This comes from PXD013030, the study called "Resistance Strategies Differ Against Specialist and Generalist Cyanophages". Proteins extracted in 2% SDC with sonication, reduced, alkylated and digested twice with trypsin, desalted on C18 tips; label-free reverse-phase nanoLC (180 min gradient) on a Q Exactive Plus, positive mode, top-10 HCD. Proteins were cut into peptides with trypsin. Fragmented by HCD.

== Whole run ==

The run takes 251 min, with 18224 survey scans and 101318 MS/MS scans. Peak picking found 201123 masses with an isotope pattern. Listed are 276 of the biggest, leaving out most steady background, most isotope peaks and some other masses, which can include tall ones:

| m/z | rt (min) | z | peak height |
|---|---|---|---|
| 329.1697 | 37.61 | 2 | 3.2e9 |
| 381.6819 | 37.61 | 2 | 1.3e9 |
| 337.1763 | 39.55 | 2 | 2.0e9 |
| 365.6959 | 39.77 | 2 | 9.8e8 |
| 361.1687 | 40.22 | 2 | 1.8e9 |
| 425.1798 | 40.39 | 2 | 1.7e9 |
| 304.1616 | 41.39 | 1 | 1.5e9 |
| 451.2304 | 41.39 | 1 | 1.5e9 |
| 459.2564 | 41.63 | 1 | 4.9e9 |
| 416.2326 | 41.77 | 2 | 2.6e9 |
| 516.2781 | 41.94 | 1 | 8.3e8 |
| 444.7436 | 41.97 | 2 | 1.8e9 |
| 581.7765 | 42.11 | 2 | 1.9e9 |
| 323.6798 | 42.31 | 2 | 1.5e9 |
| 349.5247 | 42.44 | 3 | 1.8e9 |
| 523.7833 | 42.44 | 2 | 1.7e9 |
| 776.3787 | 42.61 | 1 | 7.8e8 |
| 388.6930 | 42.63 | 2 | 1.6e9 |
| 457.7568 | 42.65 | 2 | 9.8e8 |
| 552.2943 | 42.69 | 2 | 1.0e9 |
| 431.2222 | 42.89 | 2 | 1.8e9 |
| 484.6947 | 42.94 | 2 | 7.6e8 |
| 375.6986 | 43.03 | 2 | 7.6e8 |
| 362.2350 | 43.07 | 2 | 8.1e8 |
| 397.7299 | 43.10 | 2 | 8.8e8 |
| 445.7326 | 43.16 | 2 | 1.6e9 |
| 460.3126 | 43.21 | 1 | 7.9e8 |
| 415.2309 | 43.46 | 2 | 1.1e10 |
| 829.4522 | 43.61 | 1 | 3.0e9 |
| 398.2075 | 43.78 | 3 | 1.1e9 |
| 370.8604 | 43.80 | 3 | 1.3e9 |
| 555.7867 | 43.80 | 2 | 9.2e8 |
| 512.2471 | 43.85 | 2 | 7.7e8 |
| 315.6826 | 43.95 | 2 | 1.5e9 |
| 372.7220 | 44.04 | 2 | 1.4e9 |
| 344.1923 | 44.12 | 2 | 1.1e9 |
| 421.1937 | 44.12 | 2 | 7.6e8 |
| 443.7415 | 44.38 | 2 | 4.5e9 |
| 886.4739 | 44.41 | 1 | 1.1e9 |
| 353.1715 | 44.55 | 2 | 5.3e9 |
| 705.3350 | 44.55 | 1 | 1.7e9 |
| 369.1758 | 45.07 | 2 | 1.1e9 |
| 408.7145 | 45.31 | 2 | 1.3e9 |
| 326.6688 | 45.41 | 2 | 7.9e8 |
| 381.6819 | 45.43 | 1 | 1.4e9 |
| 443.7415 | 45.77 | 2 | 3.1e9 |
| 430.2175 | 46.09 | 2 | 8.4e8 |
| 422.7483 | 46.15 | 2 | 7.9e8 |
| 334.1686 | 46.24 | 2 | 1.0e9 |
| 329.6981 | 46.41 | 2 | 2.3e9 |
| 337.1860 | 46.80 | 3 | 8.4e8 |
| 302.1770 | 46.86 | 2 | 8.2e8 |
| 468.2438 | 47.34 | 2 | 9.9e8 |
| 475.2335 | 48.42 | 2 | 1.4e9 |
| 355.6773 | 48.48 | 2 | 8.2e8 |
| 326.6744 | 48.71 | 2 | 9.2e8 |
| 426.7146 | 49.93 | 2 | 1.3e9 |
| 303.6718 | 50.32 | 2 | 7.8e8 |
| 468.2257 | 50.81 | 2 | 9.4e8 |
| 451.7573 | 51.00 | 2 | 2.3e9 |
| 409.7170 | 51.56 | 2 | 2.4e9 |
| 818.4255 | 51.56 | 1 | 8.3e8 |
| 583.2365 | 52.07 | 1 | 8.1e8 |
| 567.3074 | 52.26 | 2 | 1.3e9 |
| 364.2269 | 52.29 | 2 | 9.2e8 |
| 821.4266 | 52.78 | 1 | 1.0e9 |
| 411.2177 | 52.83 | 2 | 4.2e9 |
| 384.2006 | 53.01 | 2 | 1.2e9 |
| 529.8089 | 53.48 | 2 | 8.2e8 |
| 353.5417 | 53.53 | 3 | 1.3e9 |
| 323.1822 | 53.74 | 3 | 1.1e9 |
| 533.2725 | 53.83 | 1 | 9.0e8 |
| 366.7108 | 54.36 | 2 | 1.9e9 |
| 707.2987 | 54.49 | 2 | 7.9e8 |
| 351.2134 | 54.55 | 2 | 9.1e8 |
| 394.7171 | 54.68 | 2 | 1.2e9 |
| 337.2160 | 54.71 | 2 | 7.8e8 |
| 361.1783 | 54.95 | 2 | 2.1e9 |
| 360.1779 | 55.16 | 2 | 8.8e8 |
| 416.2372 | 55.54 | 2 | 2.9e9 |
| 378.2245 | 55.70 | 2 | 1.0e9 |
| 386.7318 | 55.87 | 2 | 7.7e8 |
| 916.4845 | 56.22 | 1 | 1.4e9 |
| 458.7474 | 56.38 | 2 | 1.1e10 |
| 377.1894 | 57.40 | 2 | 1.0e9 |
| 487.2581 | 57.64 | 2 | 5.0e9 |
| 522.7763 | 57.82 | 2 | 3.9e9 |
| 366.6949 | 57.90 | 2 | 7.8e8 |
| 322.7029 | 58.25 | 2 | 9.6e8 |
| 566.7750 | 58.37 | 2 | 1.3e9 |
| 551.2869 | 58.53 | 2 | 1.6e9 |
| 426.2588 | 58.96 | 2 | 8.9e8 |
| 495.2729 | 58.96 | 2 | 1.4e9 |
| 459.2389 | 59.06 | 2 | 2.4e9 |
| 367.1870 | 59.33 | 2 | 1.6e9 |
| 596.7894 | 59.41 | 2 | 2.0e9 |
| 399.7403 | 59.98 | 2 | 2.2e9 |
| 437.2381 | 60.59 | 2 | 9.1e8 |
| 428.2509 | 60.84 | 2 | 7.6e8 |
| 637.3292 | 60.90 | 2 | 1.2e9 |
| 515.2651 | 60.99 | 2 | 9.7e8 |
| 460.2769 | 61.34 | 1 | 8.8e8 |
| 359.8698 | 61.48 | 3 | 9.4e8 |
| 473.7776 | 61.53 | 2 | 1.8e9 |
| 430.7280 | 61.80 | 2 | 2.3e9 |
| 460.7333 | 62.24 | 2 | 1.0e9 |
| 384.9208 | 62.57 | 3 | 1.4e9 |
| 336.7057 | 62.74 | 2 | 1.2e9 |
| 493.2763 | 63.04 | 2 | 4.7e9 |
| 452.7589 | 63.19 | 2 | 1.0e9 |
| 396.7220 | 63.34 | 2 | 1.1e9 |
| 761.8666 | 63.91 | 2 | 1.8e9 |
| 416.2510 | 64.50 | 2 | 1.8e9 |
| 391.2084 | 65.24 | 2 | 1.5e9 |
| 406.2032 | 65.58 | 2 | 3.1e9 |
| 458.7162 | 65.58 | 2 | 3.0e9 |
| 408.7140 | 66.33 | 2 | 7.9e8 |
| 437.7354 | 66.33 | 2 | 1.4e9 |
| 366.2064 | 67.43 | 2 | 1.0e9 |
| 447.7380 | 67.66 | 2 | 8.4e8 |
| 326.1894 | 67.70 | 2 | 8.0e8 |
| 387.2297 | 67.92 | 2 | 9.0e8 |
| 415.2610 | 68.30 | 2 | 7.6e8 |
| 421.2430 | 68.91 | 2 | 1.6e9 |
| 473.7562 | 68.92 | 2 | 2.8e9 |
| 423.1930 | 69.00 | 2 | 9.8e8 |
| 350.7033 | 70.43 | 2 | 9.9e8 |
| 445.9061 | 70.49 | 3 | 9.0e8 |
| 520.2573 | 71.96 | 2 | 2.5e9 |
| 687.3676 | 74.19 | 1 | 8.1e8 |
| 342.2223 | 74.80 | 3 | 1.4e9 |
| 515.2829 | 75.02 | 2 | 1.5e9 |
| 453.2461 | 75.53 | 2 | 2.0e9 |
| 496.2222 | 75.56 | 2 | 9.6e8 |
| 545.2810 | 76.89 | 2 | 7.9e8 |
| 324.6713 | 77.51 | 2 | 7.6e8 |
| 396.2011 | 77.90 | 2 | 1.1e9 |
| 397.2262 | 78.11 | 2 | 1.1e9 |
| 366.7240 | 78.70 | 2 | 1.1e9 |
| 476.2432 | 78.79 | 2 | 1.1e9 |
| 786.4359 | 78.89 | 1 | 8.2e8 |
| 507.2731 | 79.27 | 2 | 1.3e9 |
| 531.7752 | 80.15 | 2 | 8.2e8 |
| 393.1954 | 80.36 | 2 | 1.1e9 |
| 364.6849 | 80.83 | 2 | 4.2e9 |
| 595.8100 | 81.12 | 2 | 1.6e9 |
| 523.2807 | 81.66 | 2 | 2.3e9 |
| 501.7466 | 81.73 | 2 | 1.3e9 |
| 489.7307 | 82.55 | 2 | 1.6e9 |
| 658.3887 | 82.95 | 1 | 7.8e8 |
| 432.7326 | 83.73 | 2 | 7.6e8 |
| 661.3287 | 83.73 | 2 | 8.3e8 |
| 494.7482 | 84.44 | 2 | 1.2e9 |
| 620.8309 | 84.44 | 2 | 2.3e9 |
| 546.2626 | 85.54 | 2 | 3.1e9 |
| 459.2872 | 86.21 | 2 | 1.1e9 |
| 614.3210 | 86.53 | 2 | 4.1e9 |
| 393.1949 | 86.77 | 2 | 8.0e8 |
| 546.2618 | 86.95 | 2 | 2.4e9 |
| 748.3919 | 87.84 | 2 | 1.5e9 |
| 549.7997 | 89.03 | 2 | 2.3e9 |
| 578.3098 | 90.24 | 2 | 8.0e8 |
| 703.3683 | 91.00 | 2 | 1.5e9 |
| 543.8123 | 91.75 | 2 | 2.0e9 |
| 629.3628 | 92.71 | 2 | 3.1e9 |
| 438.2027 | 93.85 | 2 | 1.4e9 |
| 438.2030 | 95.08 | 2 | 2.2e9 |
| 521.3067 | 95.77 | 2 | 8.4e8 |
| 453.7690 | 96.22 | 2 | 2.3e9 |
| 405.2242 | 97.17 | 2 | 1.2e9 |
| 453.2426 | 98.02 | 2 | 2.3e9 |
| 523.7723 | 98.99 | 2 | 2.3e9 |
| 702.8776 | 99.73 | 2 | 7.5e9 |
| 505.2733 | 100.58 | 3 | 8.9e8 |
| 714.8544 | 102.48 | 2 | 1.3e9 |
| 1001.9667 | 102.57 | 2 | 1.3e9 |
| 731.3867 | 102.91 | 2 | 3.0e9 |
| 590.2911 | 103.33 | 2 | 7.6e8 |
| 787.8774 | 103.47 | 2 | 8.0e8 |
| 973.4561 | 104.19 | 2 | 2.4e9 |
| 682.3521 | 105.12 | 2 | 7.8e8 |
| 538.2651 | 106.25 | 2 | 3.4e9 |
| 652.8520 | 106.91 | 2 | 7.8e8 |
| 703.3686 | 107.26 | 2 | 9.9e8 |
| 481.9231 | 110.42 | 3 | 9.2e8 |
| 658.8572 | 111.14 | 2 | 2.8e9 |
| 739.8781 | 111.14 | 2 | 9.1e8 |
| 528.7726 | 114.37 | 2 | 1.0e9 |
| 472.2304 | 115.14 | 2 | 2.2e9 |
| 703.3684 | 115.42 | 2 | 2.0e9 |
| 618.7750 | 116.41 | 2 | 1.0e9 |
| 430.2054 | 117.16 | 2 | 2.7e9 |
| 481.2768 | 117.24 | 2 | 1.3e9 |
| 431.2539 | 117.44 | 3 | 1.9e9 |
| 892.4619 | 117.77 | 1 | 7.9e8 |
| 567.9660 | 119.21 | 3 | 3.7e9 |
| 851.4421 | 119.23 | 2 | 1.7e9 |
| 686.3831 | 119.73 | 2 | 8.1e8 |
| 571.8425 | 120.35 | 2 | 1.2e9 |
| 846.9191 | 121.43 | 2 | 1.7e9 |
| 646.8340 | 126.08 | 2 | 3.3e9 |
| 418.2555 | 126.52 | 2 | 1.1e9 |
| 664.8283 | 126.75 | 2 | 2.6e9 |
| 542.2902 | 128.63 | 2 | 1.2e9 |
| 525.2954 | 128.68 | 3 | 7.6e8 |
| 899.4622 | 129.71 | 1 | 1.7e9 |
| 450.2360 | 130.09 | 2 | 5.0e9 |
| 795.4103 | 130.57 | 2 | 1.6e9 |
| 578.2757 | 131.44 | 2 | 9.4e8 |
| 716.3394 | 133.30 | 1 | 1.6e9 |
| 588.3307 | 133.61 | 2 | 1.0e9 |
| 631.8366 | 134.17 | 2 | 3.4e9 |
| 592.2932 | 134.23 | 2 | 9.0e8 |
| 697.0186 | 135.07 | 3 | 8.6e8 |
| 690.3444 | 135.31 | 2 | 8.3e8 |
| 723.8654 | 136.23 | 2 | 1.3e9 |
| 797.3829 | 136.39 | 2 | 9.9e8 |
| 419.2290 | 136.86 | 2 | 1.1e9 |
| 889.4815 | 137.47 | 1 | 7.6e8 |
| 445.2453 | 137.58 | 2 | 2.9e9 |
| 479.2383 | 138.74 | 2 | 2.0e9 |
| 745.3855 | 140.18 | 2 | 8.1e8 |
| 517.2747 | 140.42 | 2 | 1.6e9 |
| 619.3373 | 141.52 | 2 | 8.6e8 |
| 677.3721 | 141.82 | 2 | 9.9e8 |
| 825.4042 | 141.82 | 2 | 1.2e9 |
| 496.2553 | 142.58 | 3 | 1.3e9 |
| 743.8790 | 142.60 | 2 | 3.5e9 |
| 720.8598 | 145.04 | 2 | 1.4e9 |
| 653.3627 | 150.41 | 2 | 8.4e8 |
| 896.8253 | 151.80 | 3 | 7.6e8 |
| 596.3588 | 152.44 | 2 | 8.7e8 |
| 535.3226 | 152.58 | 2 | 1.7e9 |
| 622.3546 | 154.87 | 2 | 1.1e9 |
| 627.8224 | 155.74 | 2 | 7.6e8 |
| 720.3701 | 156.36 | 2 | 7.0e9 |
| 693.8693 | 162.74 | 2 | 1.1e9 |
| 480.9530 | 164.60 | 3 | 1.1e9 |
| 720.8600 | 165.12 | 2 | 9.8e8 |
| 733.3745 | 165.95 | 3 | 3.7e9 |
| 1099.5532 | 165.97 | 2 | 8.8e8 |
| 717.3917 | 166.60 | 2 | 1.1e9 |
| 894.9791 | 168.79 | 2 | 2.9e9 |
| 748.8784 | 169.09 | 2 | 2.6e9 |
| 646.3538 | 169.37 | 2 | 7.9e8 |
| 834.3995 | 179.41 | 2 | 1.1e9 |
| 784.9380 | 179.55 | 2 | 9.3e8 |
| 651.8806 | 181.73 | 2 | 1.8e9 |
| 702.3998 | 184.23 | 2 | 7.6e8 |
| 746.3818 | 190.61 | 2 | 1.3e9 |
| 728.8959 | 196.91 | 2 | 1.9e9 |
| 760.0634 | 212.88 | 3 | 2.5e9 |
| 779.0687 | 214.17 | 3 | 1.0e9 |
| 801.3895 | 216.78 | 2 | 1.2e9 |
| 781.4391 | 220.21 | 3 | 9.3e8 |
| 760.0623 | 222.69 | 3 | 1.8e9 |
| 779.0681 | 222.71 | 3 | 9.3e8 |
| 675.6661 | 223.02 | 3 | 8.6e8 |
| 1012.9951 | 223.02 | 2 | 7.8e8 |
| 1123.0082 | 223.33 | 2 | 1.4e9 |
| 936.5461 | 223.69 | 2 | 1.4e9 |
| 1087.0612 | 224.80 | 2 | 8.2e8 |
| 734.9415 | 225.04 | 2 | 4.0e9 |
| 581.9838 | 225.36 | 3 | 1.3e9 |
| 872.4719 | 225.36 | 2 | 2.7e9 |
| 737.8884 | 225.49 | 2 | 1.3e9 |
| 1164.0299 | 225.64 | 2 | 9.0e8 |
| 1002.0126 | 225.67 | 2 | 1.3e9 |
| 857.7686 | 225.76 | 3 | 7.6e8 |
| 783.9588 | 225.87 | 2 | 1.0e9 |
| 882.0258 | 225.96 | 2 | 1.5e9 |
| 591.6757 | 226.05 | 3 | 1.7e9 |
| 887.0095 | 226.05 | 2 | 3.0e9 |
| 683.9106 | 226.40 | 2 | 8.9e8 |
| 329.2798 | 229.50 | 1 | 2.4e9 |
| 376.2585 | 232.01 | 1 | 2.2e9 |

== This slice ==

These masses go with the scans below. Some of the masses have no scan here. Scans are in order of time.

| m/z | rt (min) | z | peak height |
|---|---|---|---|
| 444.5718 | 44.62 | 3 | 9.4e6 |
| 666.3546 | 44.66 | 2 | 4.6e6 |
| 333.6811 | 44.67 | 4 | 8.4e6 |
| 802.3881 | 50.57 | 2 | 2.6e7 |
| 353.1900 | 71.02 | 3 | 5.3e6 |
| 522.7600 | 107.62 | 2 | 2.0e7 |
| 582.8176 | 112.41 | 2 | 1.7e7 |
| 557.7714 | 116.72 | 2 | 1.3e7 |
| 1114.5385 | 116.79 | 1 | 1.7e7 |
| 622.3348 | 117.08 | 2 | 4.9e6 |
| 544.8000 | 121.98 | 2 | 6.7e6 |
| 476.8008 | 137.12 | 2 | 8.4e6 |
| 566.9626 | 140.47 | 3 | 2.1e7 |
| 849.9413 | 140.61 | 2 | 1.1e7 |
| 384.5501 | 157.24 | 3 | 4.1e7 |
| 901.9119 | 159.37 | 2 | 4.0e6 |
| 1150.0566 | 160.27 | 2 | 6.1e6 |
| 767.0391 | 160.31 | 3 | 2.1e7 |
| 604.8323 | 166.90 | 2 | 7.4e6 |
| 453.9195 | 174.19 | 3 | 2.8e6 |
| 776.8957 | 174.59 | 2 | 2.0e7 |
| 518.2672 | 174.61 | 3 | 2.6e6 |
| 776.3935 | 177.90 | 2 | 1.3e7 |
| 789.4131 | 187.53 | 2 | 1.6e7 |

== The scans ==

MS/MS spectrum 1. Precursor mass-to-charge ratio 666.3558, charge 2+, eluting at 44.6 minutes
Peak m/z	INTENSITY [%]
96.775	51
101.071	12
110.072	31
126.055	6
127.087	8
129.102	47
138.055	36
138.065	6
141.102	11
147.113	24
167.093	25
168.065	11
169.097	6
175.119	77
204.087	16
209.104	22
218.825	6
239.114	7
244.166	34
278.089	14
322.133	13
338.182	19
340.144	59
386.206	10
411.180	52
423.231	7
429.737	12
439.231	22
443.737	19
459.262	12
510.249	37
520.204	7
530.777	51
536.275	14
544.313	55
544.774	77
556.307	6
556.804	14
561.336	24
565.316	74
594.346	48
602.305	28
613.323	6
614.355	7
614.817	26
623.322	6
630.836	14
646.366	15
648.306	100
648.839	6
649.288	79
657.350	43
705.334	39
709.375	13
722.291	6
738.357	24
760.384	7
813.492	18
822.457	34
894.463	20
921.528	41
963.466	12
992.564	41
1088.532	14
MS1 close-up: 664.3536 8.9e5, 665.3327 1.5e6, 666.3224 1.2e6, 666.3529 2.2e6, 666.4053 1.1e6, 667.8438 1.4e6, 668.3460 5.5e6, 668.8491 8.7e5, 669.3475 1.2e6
Candidates, best first:
1. AMHAVIDRH[+57.0215]PK	0.90
Explained peaks: imm H = 110.072; y1-H2O = 129.102; y1 = 147.113; HA internal = 209.104; y2 = 244.166; b3-H2O = 322.133; b3 = 340.144; b4 = 411.180; b5 = 510.249; b9++ = 544.774; y9-H2O++ = 556.307; y9-NH3++ = 556.804; y9++ = 565.316; y4 = 594.346; y10++ = 630.836; parent-H2O++ = 657.350; y5 = 709.375; b7 = 738.357; y6 = 822.457; b8 = 894.463; y7 = 921.528; y8 = 992.564; b9 = 1088.532

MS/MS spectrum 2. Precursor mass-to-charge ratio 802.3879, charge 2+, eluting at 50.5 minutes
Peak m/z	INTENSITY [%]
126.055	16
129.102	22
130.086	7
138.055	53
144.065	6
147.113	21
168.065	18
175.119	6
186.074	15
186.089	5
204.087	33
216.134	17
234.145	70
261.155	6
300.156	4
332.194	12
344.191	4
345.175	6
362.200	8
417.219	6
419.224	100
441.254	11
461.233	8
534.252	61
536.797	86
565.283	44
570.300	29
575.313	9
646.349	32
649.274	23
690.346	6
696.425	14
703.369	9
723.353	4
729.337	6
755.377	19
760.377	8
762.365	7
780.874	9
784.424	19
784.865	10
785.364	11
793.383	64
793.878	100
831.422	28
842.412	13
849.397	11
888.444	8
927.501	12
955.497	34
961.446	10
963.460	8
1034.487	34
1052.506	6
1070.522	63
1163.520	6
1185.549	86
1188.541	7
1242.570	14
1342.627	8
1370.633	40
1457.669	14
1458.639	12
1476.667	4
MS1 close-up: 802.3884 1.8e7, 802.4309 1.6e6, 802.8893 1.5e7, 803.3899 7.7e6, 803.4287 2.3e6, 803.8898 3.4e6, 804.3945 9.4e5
Candidates, best first:
1. RGQVEGQGVE[+57.0215]DGTSK	0.20
2. RGQVEGQGVED[+57.0215]GTSK	0.20
The fragments leave the site open.
Explained peaks under the best match: y1-H2O = 129.102; y1-NH3 = 130.086; y1 = 147.113; y2-H2O = 216.134; y2 = 234.145; b4 = 441.254; b5 = 570.300; b14++ = 729.337; b7 = 755.377; parent-H2O++ = 793.383; parent-NH3++ = 793.878; y8 = 849.397; y10 = 1034.487; y11 = 1163.520; b13 = 1370.633; b14 = 1457.669

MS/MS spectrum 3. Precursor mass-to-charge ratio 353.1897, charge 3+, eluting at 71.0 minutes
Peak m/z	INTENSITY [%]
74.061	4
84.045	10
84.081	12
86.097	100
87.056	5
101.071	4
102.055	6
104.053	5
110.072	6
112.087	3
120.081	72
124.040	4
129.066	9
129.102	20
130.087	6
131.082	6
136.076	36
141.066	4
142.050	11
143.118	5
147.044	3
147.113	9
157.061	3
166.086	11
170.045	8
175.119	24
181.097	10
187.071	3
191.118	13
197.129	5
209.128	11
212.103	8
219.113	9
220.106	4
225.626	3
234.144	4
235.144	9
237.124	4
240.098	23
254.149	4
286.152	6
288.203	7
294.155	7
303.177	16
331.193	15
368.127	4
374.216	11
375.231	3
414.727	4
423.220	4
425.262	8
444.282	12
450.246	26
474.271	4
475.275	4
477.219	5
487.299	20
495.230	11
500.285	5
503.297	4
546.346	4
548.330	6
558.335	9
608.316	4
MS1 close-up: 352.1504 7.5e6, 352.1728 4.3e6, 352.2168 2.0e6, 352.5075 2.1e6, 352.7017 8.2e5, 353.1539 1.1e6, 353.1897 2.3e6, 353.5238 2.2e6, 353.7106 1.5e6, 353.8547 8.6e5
Candidates, best first:
1. [+57.0215]-VHGSGLFQR	0.40
2. VH[+57.0215]GSGLFQR	0.15
The fragments leave the site open.
Explained peaks under the best match: imm Q-NH3 = 84.045; imm L/I = 86.097; imm Q = 101.071; imm H = 110.072; imm R-NH3 = 112.087; imm F = 120.081; a1 = 129.102; y1 = 175.119; y3++ = 225.626; y2-NH3 = 286.152; b2 = 294.155; y2 = 303.177; y3 = 450.246; b5-H2O = 477.219; b5 = 495.230; b6 = 608.316

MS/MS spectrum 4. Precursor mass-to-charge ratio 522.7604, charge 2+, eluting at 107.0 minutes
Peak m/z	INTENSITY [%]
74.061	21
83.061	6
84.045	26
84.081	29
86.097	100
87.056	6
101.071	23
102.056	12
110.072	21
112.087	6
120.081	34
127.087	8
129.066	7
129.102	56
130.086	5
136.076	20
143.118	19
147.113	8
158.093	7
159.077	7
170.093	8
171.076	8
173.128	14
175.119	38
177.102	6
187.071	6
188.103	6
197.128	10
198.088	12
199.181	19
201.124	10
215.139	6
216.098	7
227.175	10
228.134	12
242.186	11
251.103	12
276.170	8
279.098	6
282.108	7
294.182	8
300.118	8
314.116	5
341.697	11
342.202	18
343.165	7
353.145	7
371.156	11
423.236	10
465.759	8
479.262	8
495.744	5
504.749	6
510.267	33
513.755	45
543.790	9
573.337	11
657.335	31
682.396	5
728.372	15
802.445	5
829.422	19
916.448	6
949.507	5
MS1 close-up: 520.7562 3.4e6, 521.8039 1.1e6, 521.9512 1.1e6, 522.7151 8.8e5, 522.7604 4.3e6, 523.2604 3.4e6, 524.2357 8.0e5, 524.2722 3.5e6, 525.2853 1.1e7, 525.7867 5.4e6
Candidates, best first:
1. QSTAFSFTR	0.99
Explained peaks: imm T = 74.061; imm Q-NH3 = 84.045; a1 = 101.071; imm R-NH3 = 112.087; imm F = 120.081; y1-NH3 = 158.093; y1 = 175.119; a2 = 188.103; b2-H2O = 198.088; b2 = 216.098; y2 = 276.170; b3-NH3 = 300.118; b4-NH3 = 371.156; y3 = 423.236; y4 = 510.267; parent-H2O++ = 513.755; y5 = 657.335; y6 = 728.372; y7 = 829.422; y8 = 916.448

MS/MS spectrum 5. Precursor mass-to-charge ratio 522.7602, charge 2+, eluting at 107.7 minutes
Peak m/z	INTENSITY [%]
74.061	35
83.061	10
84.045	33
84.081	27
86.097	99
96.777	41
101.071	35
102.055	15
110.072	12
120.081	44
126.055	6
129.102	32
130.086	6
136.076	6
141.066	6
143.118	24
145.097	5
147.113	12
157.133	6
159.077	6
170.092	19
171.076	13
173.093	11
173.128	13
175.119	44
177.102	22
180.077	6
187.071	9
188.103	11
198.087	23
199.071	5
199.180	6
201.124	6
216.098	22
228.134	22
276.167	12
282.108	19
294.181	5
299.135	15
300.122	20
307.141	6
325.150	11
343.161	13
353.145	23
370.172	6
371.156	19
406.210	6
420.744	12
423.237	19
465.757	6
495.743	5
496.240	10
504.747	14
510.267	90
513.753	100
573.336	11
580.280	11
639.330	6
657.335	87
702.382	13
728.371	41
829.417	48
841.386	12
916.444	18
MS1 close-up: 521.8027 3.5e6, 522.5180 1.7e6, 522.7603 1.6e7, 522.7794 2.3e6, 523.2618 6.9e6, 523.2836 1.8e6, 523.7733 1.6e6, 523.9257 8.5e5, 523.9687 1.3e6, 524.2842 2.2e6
The same precursor as scan 4. The peaks in common include scan 4's y1, y2, y3, y4, y5, y6, y7 and y8.
Candidates, best first:
1. QSTAFSFTR	0.99
Explained peaks: imm T = 74.061; imm Q-NH3 = 84.045; a1 = 101.071; imm F = 120.081; TA-CO internal = 145.097; TA internal = 173.093; y1 = 175.119; a2 = 188.103; b2-H2O = 198.087; b2-NH3 = 199.071; b2 = 216.098; y2 = 276.167; b3-H2O = 299.135; b3-NH3 = 300.122; b4-H2O = 370.172; b4-NH3 = 371.156; y3-NH3 = 406.210; y3 = 423.237; y4 = 510.267; parent-H2O++ = 513.753; y5-H2O = 639.330; y5 = 657.335; y6 = 728.371; y7 = 829.417; y8 = 916.444

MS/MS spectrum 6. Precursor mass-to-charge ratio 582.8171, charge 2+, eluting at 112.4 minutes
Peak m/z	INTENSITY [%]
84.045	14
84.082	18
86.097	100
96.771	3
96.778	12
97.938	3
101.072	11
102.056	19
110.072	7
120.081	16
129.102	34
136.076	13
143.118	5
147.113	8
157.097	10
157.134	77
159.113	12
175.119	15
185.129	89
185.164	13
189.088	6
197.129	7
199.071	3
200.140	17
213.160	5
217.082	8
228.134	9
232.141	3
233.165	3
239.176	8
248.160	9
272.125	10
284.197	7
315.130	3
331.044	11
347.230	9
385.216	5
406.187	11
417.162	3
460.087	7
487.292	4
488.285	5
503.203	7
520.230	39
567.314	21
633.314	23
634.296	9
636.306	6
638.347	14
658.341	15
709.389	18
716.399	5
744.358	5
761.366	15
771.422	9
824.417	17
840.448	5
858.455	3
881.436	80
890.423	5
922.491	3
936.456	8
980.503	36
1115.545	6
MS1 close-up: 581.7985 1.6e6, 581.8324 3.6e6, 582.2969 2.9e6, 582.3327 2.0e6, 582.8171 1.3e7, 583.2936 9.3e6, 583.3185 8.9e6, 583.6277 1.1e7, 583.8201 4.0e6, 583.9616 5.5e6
Candidates, best first:
1. ALVGDAAGYVTK	0.99
Explained peaks: imm K-NH3 = 84.082; imm L/I = 86.097; y1-H2O = 129.102; imm Y = 136.076; y1 = 147.113; VG internal = 157.097; a2 = 157.134; b2 = 185.129; LV-CO internal = 185.164; LV internal = 213.160; y2 = 248.160; VGD internal = 272.125; b3 = 284.197; GDAA internal = 315.130; y3 = 347.230; y5 = 567.314; y6 = 638.347; y7 = 709.389; y8 = 824.417; y9 = 881.436; y10 = 980.503

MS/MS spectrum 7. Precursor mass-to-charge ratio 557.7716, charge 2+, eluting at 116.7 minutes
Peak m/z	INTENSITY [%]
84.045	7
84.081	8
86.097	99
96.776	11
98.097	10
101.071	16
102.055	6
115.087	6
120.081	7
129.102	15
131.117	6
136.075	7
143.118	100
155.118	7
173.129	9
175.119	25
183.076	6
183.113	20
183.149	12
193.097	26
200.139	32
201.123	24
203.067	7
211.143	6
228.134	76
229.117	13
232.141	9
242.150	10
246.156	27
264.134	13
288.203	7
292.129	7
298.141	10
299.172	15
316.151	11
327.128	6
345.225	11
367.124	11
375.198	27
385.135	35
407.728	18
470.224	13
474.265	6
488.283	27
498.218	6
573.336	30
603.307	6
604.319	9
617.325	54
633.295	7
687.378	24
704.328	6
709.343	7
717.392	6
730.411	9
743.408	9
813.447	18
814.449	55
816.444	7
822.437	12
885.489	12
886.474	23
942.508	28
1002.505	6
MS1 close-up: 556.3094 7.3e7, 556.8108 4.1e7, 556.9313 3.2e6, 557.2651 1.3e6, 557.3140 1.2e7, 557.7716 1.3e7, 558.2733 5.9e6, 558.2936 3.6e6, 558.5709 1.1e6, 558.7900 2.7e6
Candidates, best first:
1. [-17.0265]-QASDIEIEAR	0.99
Explained peaks: a1 = 84.045; imm L/I = 86.097; imm Q = 101.071; imm E = 102.055; y1 = 175.119; b2 = 183.076; y2 = 246.156; SDI-H2O internal = 298.141; SDI internal = 316.151; b4-H2O = 367.124; y3 = 375.198; b4 = 385.135; a5 = 470.224; y4 = 488.283; b5 = 498.218; y5 = 617.325; y6 = 730.411

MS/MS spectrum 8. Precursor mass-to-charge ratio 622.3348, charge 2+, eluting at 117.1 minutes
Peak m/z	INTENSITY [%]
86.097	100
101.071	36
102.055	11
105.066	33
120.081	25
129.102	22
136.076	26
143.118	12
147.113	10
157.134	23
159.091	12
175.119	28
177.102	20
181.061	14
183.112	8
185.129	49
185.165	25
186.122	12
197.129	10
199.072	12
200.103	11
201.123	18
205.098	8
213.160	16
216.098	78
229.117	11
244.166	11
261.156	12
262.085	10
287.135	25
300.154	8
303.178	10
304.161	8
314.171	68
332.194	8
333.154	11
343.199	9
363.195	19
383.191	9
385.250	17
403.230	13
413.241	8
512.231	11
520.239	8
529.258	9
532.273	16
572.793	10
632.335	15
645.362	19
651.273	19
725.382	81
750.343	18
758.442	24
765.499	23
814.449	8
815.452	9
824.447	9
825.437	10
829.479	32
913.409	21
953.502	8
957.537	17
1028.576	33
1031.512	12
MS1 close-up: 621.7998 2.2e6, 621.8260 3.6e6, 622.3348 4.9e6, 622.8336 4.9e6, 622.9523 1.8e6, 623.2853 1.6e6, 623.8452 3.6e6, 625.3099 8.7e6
Candidates, best first:
1. SQAQALIE[+14.0157]GAGGK	0.35
Explained peaks: imm L/I = 86.097; imm Q = 101.071; y1-H2O = 129.102; y1 = 147.113; y2-H2O = 186.122; b2-NH3 = 199.072; b2 = 216.098; y3 = 261.156; b3 = 287.135; IE[+14.0157]G internal = 314.171; y4 = 332.194; y6 = 532.273; y7 = 645.362; y8 = 758.442; y9 = 829.479; y10 = 957.537; y11 = 1028.576

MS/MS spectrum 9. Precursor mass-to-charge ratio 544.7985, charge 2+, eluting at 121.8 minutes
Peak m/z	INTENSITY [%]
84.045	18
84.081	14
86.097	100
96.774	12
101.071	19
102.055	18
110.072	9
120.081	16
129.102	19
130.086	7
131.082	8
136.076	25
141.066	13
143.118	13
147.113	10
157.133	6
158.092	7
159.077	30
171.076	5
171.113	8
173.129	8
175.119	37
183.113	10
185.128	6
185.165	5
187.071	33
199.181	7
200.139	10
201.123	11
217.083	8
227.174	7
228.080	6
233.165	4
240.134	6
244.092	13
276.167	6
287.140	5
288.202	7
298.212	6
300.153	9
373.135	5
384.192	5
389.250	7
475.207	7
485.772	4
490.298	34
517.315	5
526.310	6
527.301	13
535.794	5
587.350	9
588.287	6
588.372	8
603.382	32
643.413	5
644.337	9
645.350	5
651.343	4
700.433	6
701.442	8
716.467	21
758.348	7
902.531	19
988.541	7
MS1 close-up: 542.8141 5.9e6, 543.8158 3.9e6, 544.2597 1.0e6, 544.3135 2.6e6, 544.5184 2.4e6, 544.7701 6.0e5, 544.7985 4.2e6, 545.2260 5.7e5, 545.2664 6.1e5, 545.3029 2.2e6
Candidates, best first: no peptide assigned

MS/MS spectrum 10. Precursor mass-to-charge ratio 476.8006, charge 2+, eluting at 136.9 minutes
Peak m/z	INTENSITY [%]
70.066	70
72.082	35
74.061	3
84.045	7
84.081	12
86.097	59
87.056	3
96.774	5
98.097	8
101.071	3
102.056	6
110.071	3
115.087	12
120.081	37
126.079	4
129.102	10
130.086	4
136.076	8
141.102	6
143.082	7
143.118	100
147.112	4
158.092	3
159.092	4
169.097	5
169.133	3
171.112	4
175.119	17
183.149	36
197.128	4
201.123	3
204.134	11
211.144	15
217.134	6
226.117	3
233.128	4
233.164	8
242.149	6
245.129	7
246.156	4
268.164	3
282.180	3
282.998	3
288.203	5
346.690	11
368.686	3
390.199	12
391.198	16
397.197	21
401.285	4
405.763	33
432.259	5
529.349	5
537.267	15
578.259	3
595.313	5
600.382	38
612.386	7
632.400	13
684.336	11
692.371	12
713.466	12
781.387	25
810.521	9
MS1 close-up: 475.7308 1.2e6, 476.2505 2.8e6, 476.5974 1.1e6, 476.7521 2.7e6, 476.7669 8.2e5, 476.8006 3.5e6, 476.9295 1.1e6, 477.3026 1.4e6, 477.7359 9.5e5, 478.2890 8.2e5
Candidates, best first:
1. AAPIAQLLR	0.99
Explained peaks: imm P = 70.066; imm Q-NH3 = 84.045; imm L/I = 86.097; imm Q = 101.071; a2 = 115.087; b2 = 143.082; y1-NH3 = 158.092; y1 = 175.119; API internal = 282.180; y2 = 288.203; y3 = 401.285; y7++ = 405.763; y4 = 529.349; y5 = 600.382; y6 = 713.466; y7 = 810.521

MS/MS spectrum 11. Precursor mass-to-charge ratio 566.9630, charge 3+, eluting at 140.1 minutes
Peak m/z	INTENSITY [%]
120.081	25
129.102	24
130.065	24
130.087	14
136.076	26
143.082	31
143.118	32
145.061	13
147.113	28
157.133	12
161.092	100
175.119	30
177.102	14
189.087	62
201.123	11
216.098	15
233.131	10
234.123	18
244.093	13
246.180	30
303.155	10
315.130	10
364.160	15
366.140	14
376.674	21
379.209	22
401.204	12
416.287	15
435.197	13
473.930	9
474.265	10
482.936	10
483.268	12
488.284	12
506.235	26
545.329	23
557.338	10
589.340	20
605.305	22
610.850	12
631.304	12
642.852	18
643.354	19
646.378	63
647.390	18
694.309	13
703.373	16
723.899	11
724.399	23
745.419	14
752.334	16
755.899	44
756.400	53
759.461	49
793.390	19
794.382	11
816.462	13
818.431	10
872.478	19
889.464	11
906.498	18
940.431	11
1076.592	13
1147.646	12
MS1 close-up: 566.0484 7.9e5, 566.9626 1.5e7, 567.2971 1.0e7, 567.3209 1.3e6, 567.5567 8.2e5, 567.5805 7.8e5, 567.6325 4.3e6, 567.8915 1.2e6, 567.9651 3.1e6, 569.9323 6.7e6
Candidates, best first:
1. TSPEHASVMITEAVVK	0.99
Explained peaks: y1-H2O = 129.102; y1-NH3 = 130.087; y1 = 147.113; a2 = 161.092; b2 = 189.087; y2 = 246.180; PEH internal = 364.160; TEAV internal = 401.204; y4 = 416.287; PEHA internal = 435.197; y5 = 545.329; y12++ = 642.852; y12++ isotope = 643.354; y6 = 646.378; y14++ = 755.899; y14++ isotope = 756.400; y7 = 759.461; y10 = 1076.592; y11 = 1147.646

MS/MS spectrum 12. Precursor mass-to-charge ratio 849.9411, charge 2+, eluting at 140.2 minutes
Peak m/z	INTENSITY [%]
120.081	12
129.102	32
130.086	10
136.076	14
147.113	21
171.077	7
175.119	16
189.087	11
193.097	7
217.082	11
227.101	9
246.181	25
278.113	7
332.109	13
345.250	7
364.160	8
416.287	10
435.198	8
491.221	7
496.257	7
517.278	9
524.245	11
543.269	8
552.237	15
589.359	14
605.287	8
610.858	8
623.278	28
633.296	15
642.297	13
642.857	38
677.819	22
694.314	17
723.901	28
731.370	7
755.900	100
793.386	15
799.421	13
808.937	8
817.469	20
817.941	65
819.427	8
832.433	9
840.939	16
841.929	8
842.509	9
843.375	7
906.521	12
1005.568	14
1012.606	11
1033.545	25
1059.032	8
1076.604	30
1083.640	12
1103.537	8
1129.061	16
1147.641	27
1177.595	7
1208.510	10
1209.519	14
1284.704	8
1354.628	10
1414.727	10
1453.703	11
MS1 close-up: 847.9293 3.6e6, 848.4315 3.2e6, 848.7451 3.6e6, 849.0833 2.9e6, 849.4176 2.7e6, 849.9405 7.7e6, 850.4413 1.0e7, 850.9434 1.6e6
The same neutral mass as scan 11, in a different charge state and at about the same time. Shared peaks include scan 11's b2, y1, y2, y4, y10, y11, y12++ and y14++.
Candidates, best first:
1. TSPEHASVMITEAVVK	0.99
Explained peaks: y1-H2O = 129.102; y1-NH3 = 130.086; y1 = 147.113; b2-H2O = 171.077; b2 = 189.087; PE internal = 227.101; y2 = 246.181; y3 = 345.250; PEH internal = 364.160; y4 = 416.287; PEHA internal = 435.198; a5 = 524.245; b5 = 552.237; b6 = 623.278; b12-H2O++ = 633.296; b12++ = 642.297; y12++ = 642.857; b13++ = 677.819; y14++ = 755.900; y15++ = 799.421; parent-H2O++ = 840.939; y10 = 1076.604; y11 = 1147.641; y12 = 1284.704; b13 = 1354.628; b14 = 1453.703

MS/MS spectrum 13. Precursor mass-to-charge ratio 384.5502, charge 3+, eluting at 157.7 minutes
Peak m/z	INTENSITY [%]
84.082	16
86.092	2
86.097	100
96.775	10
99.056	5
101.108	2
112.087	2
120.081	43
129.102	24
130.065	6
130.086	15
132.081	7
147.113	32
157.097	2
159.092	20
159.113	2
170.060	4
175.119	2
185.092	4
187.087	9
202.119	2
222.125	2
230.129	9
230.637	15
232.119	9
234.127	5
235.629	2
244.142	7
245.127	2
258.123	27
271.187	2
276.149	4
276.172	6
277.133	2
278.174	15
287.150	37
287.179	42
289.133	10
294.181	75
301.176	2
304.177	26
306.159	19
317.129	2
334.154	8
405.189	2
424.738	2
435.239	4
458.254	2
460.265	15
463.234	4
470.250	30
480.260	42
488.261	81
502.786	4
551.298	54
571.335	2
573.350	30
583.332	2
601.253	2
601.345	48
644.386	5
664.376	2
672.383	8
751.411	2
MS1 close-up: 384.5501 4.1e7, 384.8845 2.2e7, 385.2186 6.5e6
Candidates, best first:
1. FRPSLAWFK	0.99
Explained peaks: imm K-NH3 = 84.082; imm L/I = 86.097; imm K = 101.108; imm R-NH3 = 112.087; imm F = 120.081; y1-H2O = 129.102; y1-NH3 = 130.086; y1 = 147.113; PS-CO internal = 157.097; imm W = 159.092; PS internal = 185.092; AW-CO internal = 230.129; y3-NH3++ = 232.119; b4-H2O++ = 235.629; AW internal = 258.123; y4++ = 276.149; y2-H2O = 276.172; b2-NH3 = 287.150; y2 = 294.181; b5++ = 301.176; b2 = 304.177; WF-CO internal = 306.159; WF internal = 334.154; AWF internal = 405.189; y7++ = 424.738; a4 = 460.265; y3-NH3 = 463.234; b4-H2O = 470.250; y3 = 480.260; b4 = 488.261; y8++ = 502.786; y4 = 551.298; a5 = 573.350; b5-H2O = 583.332; b5 = 601.345; a6 = 644.386; y5 = 664.376; b6 = 672.383; y6 = 751.411

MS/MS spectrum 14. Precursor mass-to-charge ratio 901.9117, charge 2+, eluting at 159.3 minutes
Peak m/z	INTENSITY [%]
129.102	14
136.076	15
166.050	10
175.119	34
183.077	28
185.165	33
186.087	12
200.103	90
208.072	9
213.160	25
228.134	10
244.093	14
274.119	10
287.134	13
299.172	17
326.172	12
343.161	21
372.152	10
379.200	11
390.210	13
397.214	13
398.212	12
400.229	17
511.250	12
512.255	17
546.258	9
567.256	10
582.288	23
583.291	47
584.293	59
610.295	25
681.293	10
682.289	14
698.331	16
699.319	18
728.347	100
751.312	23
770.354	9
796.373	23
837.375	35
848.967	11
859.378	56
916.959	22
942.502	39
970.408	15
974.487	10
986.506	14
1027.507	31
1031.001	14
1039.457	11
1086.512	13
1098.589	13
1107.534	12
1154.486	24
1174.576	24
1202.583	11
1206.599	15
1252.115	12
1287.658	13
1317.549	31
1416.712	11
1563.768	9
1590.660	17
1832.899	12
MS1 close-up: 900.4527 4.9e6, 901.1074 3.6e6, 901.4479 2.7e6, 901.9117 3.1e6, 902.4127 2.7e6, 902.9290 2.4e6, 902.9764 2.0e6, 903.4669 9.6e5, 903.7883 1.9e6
Candidates, best first:
1. VISWYDNEWGYSNR[+14.0157]	0.35
Explained peaks: imm Y = 136.076; a2 = 185.165; b2 = 213.160; y3 = 390.210; y5 = 610.295; y6 = 796.373; y8 = 1039.457; y9 = 1154.486; y10 = 1317.549; y12 = 1590.660

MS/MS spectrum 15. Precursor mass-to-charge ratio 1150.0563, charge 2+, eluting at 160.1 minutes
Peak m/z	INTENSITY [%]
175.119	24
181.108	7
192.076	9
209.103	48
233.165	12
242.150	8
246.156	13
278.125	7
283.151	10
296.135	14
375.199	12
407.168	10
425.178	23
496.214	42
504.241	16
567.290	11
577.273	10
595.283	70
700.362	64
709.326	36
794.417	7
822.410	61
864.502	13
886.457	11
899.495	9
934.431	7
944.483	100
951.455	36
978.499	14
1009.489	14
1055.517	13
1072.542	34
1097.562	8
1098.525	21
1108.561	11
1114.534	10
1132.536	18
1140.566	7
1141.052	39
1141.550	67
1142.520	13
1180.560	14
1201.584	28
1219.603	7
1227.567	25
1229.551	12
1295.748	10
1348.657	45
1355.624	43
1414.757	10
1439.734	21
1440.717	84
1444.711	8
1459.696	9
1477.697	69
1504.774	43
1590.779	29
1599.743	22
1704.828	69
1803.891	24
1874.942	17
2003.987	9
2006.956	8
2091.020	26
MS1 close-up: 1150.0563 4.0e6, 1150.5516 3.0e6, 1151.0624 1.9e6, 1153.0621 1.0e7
Candidates, best first:
1. AHSEAVNIEFEQPFPVEEAR	0.99
Explained peaks: y1 = 175.119; a2 = 181.108; b2 = 209.103; y2 = 246.156; b3-H2O = 278.125; b3 = 296.135; y3 = 375.199; b4-H2O = 407.168; b4 = 425.178; b5 = 496.214; y4 = 504.241; a6 = 567.290; b6-H2O = 577.273; b6 = 595.283; y6 = 700.362; b7 = 709.326; a8 = 794.417; b8 = 822.410; b9-NH3 = 934.431; y8 = 944.483; b9 = 951.455; y9-NH3 = 1055.517; y9 = 1072.542; b10 = 1098.525; y19++ = 1114.534; parent-H2O++ = 1141.052; parent-H2O++ isotope = 1141.550; y10 = 1201.584; b11 = 1227.567; y11 = 1348.657; b12 = 1355.624; y12-H2O = 1459.696; y12 = 1477.697; y13 = 1590.779; b14 = 1599.743; y14 = 1704.828; y15 = 1803.891; y16 = 1874.942; y17 = 2003.987; y18 = 2091.020

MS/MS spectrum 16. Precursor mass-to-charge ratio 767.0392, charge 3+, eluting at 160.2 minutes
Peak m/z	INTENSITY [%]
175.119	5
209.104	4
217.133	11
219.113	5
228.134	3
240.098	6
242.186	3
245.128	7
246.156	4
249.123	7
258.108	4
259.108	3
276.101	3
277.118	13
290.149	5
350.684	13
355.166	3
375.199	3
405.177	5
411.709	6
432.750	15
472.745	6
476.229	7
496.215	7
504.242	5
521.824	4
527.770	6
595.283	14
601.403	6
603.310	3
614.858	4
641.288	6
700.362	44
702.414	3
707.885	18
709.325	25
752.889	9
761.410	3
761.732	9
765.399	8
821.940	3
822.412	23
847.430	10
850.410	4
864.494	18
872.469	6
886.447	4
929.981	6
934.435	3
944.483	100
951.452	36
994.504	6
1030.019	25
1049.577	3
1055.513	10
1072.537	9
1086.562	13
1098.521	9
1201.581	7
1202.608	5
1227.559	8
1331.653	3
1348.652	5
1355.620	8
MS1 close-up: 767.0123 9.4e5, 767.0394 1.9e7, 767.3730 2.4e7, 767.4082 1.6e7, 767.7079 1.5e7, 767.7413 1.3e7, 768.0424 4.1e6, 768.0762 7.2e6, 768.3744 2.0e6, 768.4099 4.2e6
The same neutral mass as scan 15, at another charge and at about the same time. Shared peaks include that scan's y2, y3, y4, y6, y8, y9, y10 and y11.
Candidates, best first:
1. AHSEAVNIEFEQPFPVEEAR	0.99
Explained peaks: y1 = 175.119; b2 = 209.104; PF-CO internal = 217.133; NI internal = 228.134; EQ-H2O internal = 240.098; PF internal = 245.128; y2 = 246.156; EF-CO internal = 249.123; EQ internal = 258.108; EF-H2O internal = 259.108; EF internal = 277.118; y6++ = 350.684; b7++ = 355.166; y3 = 375.199; FEQ internal = 405.177; b8++ = 411.709; y8++ = 472.745; b9++ = 476.229; b5 = 496.215; y4 = 504.242; y9-H2O++ = 527.770; b6 = 595.283; y5 = 603.310; y6 = 700.362; b7 = 709.325; b8 = 822.412; y7 = 847.430; y8 = 944.483; b9 = 951.452; y9-NH3 = 1055.513; y9 = 1072.537; b10 = 1098.521; y10 = 1201.581; b11 = 1227.559; y11 = 1348.652; b12 = 1355.620

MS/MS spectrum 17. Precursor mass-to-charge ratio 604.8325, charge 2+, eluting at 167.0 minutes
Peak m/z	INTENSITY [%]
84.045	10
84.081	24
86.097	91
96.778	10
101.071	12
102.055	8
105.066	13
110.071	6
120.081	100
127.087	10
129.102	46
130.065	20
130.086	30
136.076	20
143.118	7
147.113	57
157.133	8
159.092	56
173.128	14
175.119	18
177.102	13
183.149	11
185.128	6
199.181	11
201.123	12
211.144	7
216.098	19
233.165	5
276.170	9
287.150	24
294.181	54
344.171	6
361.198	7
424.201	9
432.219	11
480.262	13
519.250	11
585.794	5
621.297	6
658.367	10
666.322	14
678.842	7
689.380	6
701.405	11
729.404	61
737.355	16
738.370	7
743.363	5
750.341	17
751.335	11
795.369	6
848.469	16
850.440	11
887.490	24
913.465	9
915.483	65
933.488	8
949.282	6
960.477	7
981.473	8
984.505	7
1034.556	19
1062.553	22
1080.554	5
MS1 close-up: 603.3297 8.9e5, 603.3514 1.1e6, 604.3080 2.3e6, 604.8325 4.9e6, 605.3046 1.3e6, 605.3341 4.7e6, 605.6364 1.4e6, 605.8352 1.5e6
Relative to scan 13, the neutral mass is about 57.02 Da heavier. Recurring here: that scan's y1, y2 and y3. Moved by the same mass: that scan's b2 to 361.198, b5 to 658.367, b6 to 729.404.
Candidates, best first:
1. [+57.0215]-FRPSLAWFK	0.60
Explained peaks: imm K-NH3 = 84.081; imm L/I = 86.097; imm F = 120.081; y1-H2O = 129.102; y1-NH3 = 130.086; y1 = 147.113; LA-CO internal = 157.133; imm W = 159.092; SL-CO internal = 173.128; a1 = 177.102; LA internal = 185.128; SL internal = 201.123; y2-H2O = 276.170; y2 = 294.181; b2-NH3 = 344.171; b2 = 361.198; y3 = 480.262; b5 = 658.367; a6 = 701.405; b6 = 729.404; y7 = 848.469; a7 = 887.490; b7 = 915.483; a8 = 1034.556; b8 = 1062.553

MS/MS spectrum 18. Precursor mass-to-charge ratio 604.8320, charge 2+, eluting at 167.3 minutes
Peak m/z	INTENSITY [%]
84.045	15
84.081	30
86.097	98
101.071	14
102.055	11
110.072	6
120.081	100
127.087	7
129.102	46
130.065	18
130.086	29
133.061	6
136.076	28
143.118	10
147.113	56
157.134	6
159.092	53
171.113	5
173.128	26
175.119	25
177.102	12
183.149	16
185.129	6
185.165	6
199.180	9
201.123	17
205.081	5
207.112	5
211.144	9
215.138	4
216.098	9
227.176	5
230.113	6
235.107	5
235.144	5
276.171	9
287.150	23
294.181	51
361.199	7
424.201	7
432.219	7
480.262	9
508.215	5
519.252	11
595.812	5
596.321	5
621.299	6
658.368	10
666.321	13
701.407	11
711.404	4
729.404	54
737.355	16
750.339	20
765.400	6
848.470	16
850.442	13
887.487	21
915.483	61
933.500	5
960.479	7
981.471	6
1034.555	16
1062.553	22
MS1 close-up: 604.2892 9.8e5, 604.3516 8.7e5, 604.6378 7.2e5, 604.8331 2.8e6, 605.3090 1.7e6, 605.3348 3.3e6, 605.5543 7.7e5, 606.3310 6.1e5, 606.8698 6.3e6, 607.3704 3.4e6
Against scan 13, this peptide measures about 57.02 Da heavier. The peaks in common include that scan's y1, y2 and y3. Shifted by that mass: scan 13's b2 to 361.199, b5 to 658.368, b6 to 729.404.
Candidates, best first:
1. [+57.0215]-FRPSLAWFK	0.55
Explained peaks: imm K-NH3 = 84.081; imm L/I = 86.097; imm F = 120.081; y1-H2O = 129.102; y1-NH3 = 130.086; y1 = 147.113; LA-CO internal = 157.134; imm W = 159.092; SL-CO internal = 173.128; a1 = 177.102; LA internal = 185.129; SL internal = 201.123; y2-H2O = 276.171; y2 = 294.181; b2 = 361.199; y3 = 480.262; parent-NH3++ = 596.321; b5 = 658.368; a6 = 701.407; b6 = 729.404; y7 = 848.470; a7 = 887.487; b7 = 915.483; a8 = 1034.555; b8 = 1062.553

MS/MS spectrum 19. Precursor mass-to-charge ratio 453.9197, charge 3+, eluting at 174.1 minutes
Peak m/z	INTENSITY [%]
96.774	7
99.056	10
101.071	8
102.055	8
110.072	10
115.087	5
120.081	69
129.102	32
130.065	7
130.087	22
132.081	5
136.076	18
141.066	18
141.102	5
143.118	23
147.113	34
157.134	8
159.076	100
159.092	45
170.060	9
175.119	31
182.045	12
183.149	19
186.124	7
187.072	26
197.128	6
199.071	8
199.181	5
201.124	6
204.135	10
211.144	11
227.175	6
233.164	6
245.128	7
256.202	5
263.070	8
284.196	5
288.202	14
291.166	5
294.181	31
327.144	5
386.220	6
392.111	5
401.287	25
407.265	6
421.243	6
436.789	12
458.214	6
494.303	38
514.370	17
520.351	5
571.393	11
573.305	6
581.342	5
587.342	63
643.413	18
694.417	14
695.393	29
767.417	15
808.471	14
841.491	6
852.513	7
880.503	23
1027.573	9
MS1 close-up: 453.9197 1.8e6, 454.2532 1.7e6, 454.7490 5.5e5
Candidates, best first:
1. DAWN[+0.9840]RPVLLFK	0.98
Explained peaks: imm F = 120.081; y1-H2O = 129.102; y1-NH3 = 130.087; y1 = 147.113; a2 = 159.076; imm W = 159.092; b2 = 187.072; PV internal = 197.128; LL-CO internal = 199.181; y3++ = 204.135; LL internal = 227.175; y2 = 294.181; y3 = 407.265; y7++ = 436.789; WN[+0.9840]R internal = 458.214; y8++ = 494.303; y4 = 520.351; y9++ = 587.342

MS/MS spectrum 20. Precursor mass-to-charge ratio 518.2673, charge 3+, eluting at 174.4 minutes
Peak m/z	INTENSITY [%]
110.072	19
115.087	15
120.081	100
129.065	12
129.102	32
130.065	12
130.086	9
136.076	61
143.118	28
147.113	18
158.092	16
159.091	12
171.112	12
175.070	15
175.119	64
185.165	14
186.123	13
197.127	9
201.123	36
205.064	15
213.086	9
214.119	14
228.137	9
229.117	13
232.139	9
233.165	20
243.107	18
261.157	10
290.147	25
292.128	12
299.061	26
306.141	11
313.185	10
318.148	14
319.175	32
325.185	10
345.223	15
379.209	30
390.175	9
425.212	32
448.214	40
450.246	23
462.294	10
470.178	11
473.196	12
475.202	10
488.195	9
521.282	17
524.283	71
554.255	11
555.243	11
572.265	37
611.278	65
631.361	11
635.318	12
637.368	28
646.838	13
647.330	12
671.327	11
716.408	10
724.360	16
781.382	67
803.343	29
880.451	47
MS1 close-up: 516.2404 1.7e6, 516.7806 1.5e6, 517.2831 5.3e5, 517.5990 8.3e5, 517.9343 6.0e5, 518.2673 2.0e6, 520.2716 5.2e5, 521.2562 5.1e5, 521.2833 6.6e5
Candidates, best first:
1. DSGVDVVVGLYEGSR selected as M+1	0.90
Explained peaks: imm Y = 136.076; y1-NH3 = 158.092; a2 = 175.070; y1 = 175.119; y5++ = 306.141; y3 = 319.175; y4 = 448.214; b6-H2O = 555.243; y5 = 611.278; y12++ = 646.838; y6 = 724.360; y7 = 781.382; y8 = 880.451

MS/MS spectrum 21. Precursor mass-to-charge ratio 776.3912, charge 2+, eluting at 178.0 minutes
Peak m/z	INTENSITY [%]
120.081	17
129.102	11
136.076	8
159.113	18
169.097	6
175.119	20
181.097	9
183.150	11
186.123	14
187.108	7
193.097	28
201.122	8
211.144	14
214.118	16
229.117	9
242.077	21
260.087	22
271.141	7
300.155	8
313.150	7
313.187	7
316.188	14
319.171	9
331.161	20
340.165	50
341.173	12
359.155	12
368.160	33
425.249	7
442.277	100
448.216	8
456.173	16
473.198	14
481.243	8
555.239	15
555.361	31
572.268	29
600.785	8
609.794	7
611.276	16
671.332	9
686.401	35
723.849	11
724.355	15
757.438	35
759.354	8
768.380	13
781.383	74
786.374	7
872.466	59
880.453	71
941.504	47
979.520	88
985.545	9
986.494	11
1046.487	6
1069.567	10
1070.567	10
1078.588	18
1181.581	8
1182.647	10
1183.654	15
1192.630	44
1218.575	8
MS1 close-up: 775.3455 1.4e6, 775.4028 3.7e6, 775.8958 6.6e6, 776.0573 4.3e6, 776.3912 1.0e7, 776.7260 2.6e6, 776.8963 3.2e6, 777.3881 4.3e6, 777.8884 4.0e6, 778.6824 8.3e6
Candidates, best first:
1. DSGVDVVVGLYEGSR	0.90
Explained peaks: imm Y = 136.076; y1 = 175.119; b3-H2O = 242.077; b3 = 260.087; y3 = 319.171; a4 = 331.161; b4 = 359.155; y4 = 448.216; b5-H2O = 456.173; b6-H2O = 555.239; y5 = 611.276; y6 = 724.355; y7 = 781.383; y8 = 880.453; y9 = 979.520; y10 = 1078.588

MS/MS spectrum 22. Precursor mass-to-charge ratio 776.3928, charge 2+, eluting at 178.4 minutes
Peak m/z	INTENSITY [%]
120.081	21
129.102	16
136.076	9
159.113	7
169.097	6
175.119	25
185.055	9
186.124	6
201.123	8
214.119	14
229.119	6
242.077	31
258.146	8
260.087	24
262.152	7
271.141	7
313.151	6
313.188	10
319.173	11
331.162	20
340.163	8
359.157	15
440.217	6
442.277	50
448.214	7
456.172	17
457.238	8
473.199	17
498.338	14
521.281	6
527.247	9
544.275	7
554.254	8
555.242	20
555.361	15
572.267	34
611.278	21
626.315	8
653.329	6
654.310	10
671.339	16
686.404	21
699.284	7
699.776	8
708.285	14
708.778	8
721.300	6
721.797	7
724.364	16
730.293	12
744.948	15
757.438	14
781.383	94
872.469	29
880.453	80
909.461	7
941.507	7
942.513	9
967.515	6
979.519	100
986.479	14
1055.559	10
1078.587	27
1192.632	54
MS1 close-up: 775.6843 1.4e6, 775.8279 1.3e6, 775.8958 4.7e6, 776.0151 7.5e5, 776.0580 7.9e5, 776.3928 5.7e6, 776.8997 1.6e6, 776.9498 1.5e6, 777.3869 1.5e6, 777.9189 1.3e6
The same precursor as scan 21 and at about the same time. The peaks in common include that scan's y3, y4, y5, y6, y7, y8, y9 and y10.
Candidates, best first:
1. DSGVDVVVGLYEGSR	0.90
Explained peaks: imm Y = 136.076; y1 = 175.119; b2-H2O = 185.055; b3-H2O = 242.077; b3 = 260.087; y2 = 262.152; y3 = 319.173; a4 = 331.162; b4 = 359.157; y4 = 448.214; b5-H2O = 456.172; b6-H2O = 555.242; y5 = 611.278; b7-H2O = 654.310; y6 = 724.364; y7 = 781.383; y8 = 880.453; y9 = 979.519; y10 = 1078.587

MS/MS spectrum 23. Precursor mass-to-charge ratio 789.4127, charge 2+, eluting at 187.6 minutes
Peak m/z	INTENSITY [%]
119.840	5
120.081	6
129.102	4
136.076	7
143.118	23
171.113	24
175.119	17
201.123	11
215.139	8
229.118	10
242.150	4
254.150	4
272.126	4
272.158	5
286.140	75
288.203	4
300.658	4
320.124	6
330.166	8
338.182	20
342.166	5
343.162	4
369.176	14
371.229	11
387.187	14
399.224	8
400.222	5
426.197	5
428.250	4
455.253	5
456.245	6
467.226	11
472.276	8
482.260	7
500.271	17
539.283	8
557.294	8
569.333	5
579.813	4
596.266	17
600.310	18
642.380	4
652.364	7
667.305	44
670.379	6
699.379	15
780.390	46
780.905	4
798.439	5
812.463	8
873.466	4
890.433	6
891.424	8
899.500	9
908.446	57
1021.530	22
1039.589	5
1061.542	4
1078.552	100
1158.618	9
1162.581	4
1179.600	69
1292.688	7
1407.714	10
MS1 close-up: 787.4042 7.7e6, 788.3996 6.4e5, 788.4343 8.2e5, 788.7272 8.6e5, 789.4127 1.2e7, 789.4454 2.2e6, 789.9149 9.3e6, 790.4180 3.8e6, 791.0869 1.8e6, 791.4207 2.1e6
Candidates, best first:
1. GLDLTGLQIAEEYR	0.70
2. GLDITGLQIAEEYR	0.30
The I/L forms fit the peaks equally well.
Explained peaks under the best match: imm Y = 136.076; a2 = 143.118; b2 = 171.113; y1 = 175.119; LD-CO internal = 201.123; LT internal = 215.139; LD internal = 229.118; LQ internal = 242.150; LTG-H2O internal = 254.150; LTG internal = 272.158; b3 = 286.140; DLT internal = 330.166; y2 = 338.182; a4 = 371.229; DLTG internal = 387.187; b4 = 399.224; TGLQ internal = 400.222; y3 = 467.226; a5 = 472.276; b5-H2O = 482.260; b5 = 500.271; b6-H2O = 539.283; b6 = 557.294; y4 = 596.266; a7 = 642.380; b7-H2O = 652.364; y5 = 667.305; b7 = 670.379; y6 = 780.390; parent-NH3++ = 780.905; b8 = 798.439; y7-H2O = 890.433; y7-NH3 = 891.424; y7 = 908.446; y8 = 1021.530; y9 = 1078.552; y10-NH3 = 1162.581; y10 = 1179.600; y11 = 1292.688; y12 = 1407.714

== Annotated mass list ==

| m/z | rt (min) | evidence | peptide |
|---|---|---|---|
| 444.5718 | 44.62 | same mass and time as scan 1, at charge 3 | AMHAVIDRH[+57.0215]PK |
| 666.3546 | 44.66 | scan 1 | AMHAVIDRH[+57.0215]PK |
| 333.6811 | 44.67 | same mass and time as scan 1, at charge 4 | AMHAVIDRH[+57.0215]PK |
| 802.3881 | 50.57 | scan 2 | RGQVEGQGVE[+57.0215]DGTSK (only a guess) |
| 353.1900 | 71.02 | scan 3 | [+57.0215]-VHGSGLFQR (only a guess) |
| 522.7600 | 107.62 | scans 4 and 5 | QSTAFSFTR |
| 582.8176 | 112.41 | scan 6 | ALVGDAAGYVTK |
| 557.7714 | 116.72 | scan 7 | [-17.0265]-QASDIEIEAR |
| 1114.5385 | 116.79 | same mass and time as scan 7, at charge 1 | [-17.0265]-QASDIEIEAR |
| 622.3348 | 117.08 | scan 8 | SQAQALIE[+14.0157]GAGGK (only a guess) |
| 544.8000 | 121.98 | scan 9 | unknown |
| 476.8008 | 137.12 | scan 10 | AAPIAQLLR |
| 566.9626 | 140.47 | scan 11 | TSPEHASVMITEAVVK |
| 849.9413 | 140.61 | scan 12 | TSPEHASVMITEAVVK |
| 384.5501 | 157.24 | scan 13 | FRPSLAWFK |
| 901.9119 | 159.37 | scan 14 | VISWYDNEWGYSNR[+14.0157] (only a guess) |
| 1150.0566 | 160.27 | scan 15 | AHSEAVNIEFEQPFPVEEAR |
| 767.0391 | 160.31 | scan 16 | AHSEAVNIEFEQPFPVEEAR |
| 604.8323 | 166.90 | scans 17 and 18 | [+57.0215]-FRPSLAWFK (uncertain) |
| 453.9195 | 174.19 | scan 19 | DAWN[+0.9840]RPVLLFK |
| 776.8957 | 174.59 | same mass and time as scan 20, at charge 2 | DSGVDVVVGLYEGSR selected as M+1 |
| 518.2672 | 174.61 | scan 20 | DSGVDVVVGLYEGSR selected as M+1 |
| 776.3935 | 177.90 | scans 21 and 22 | DSGVDVVVGLYEGSR |
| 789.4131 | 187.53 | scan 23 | GLDLTGLQIAEEYR (I or L uncertain) |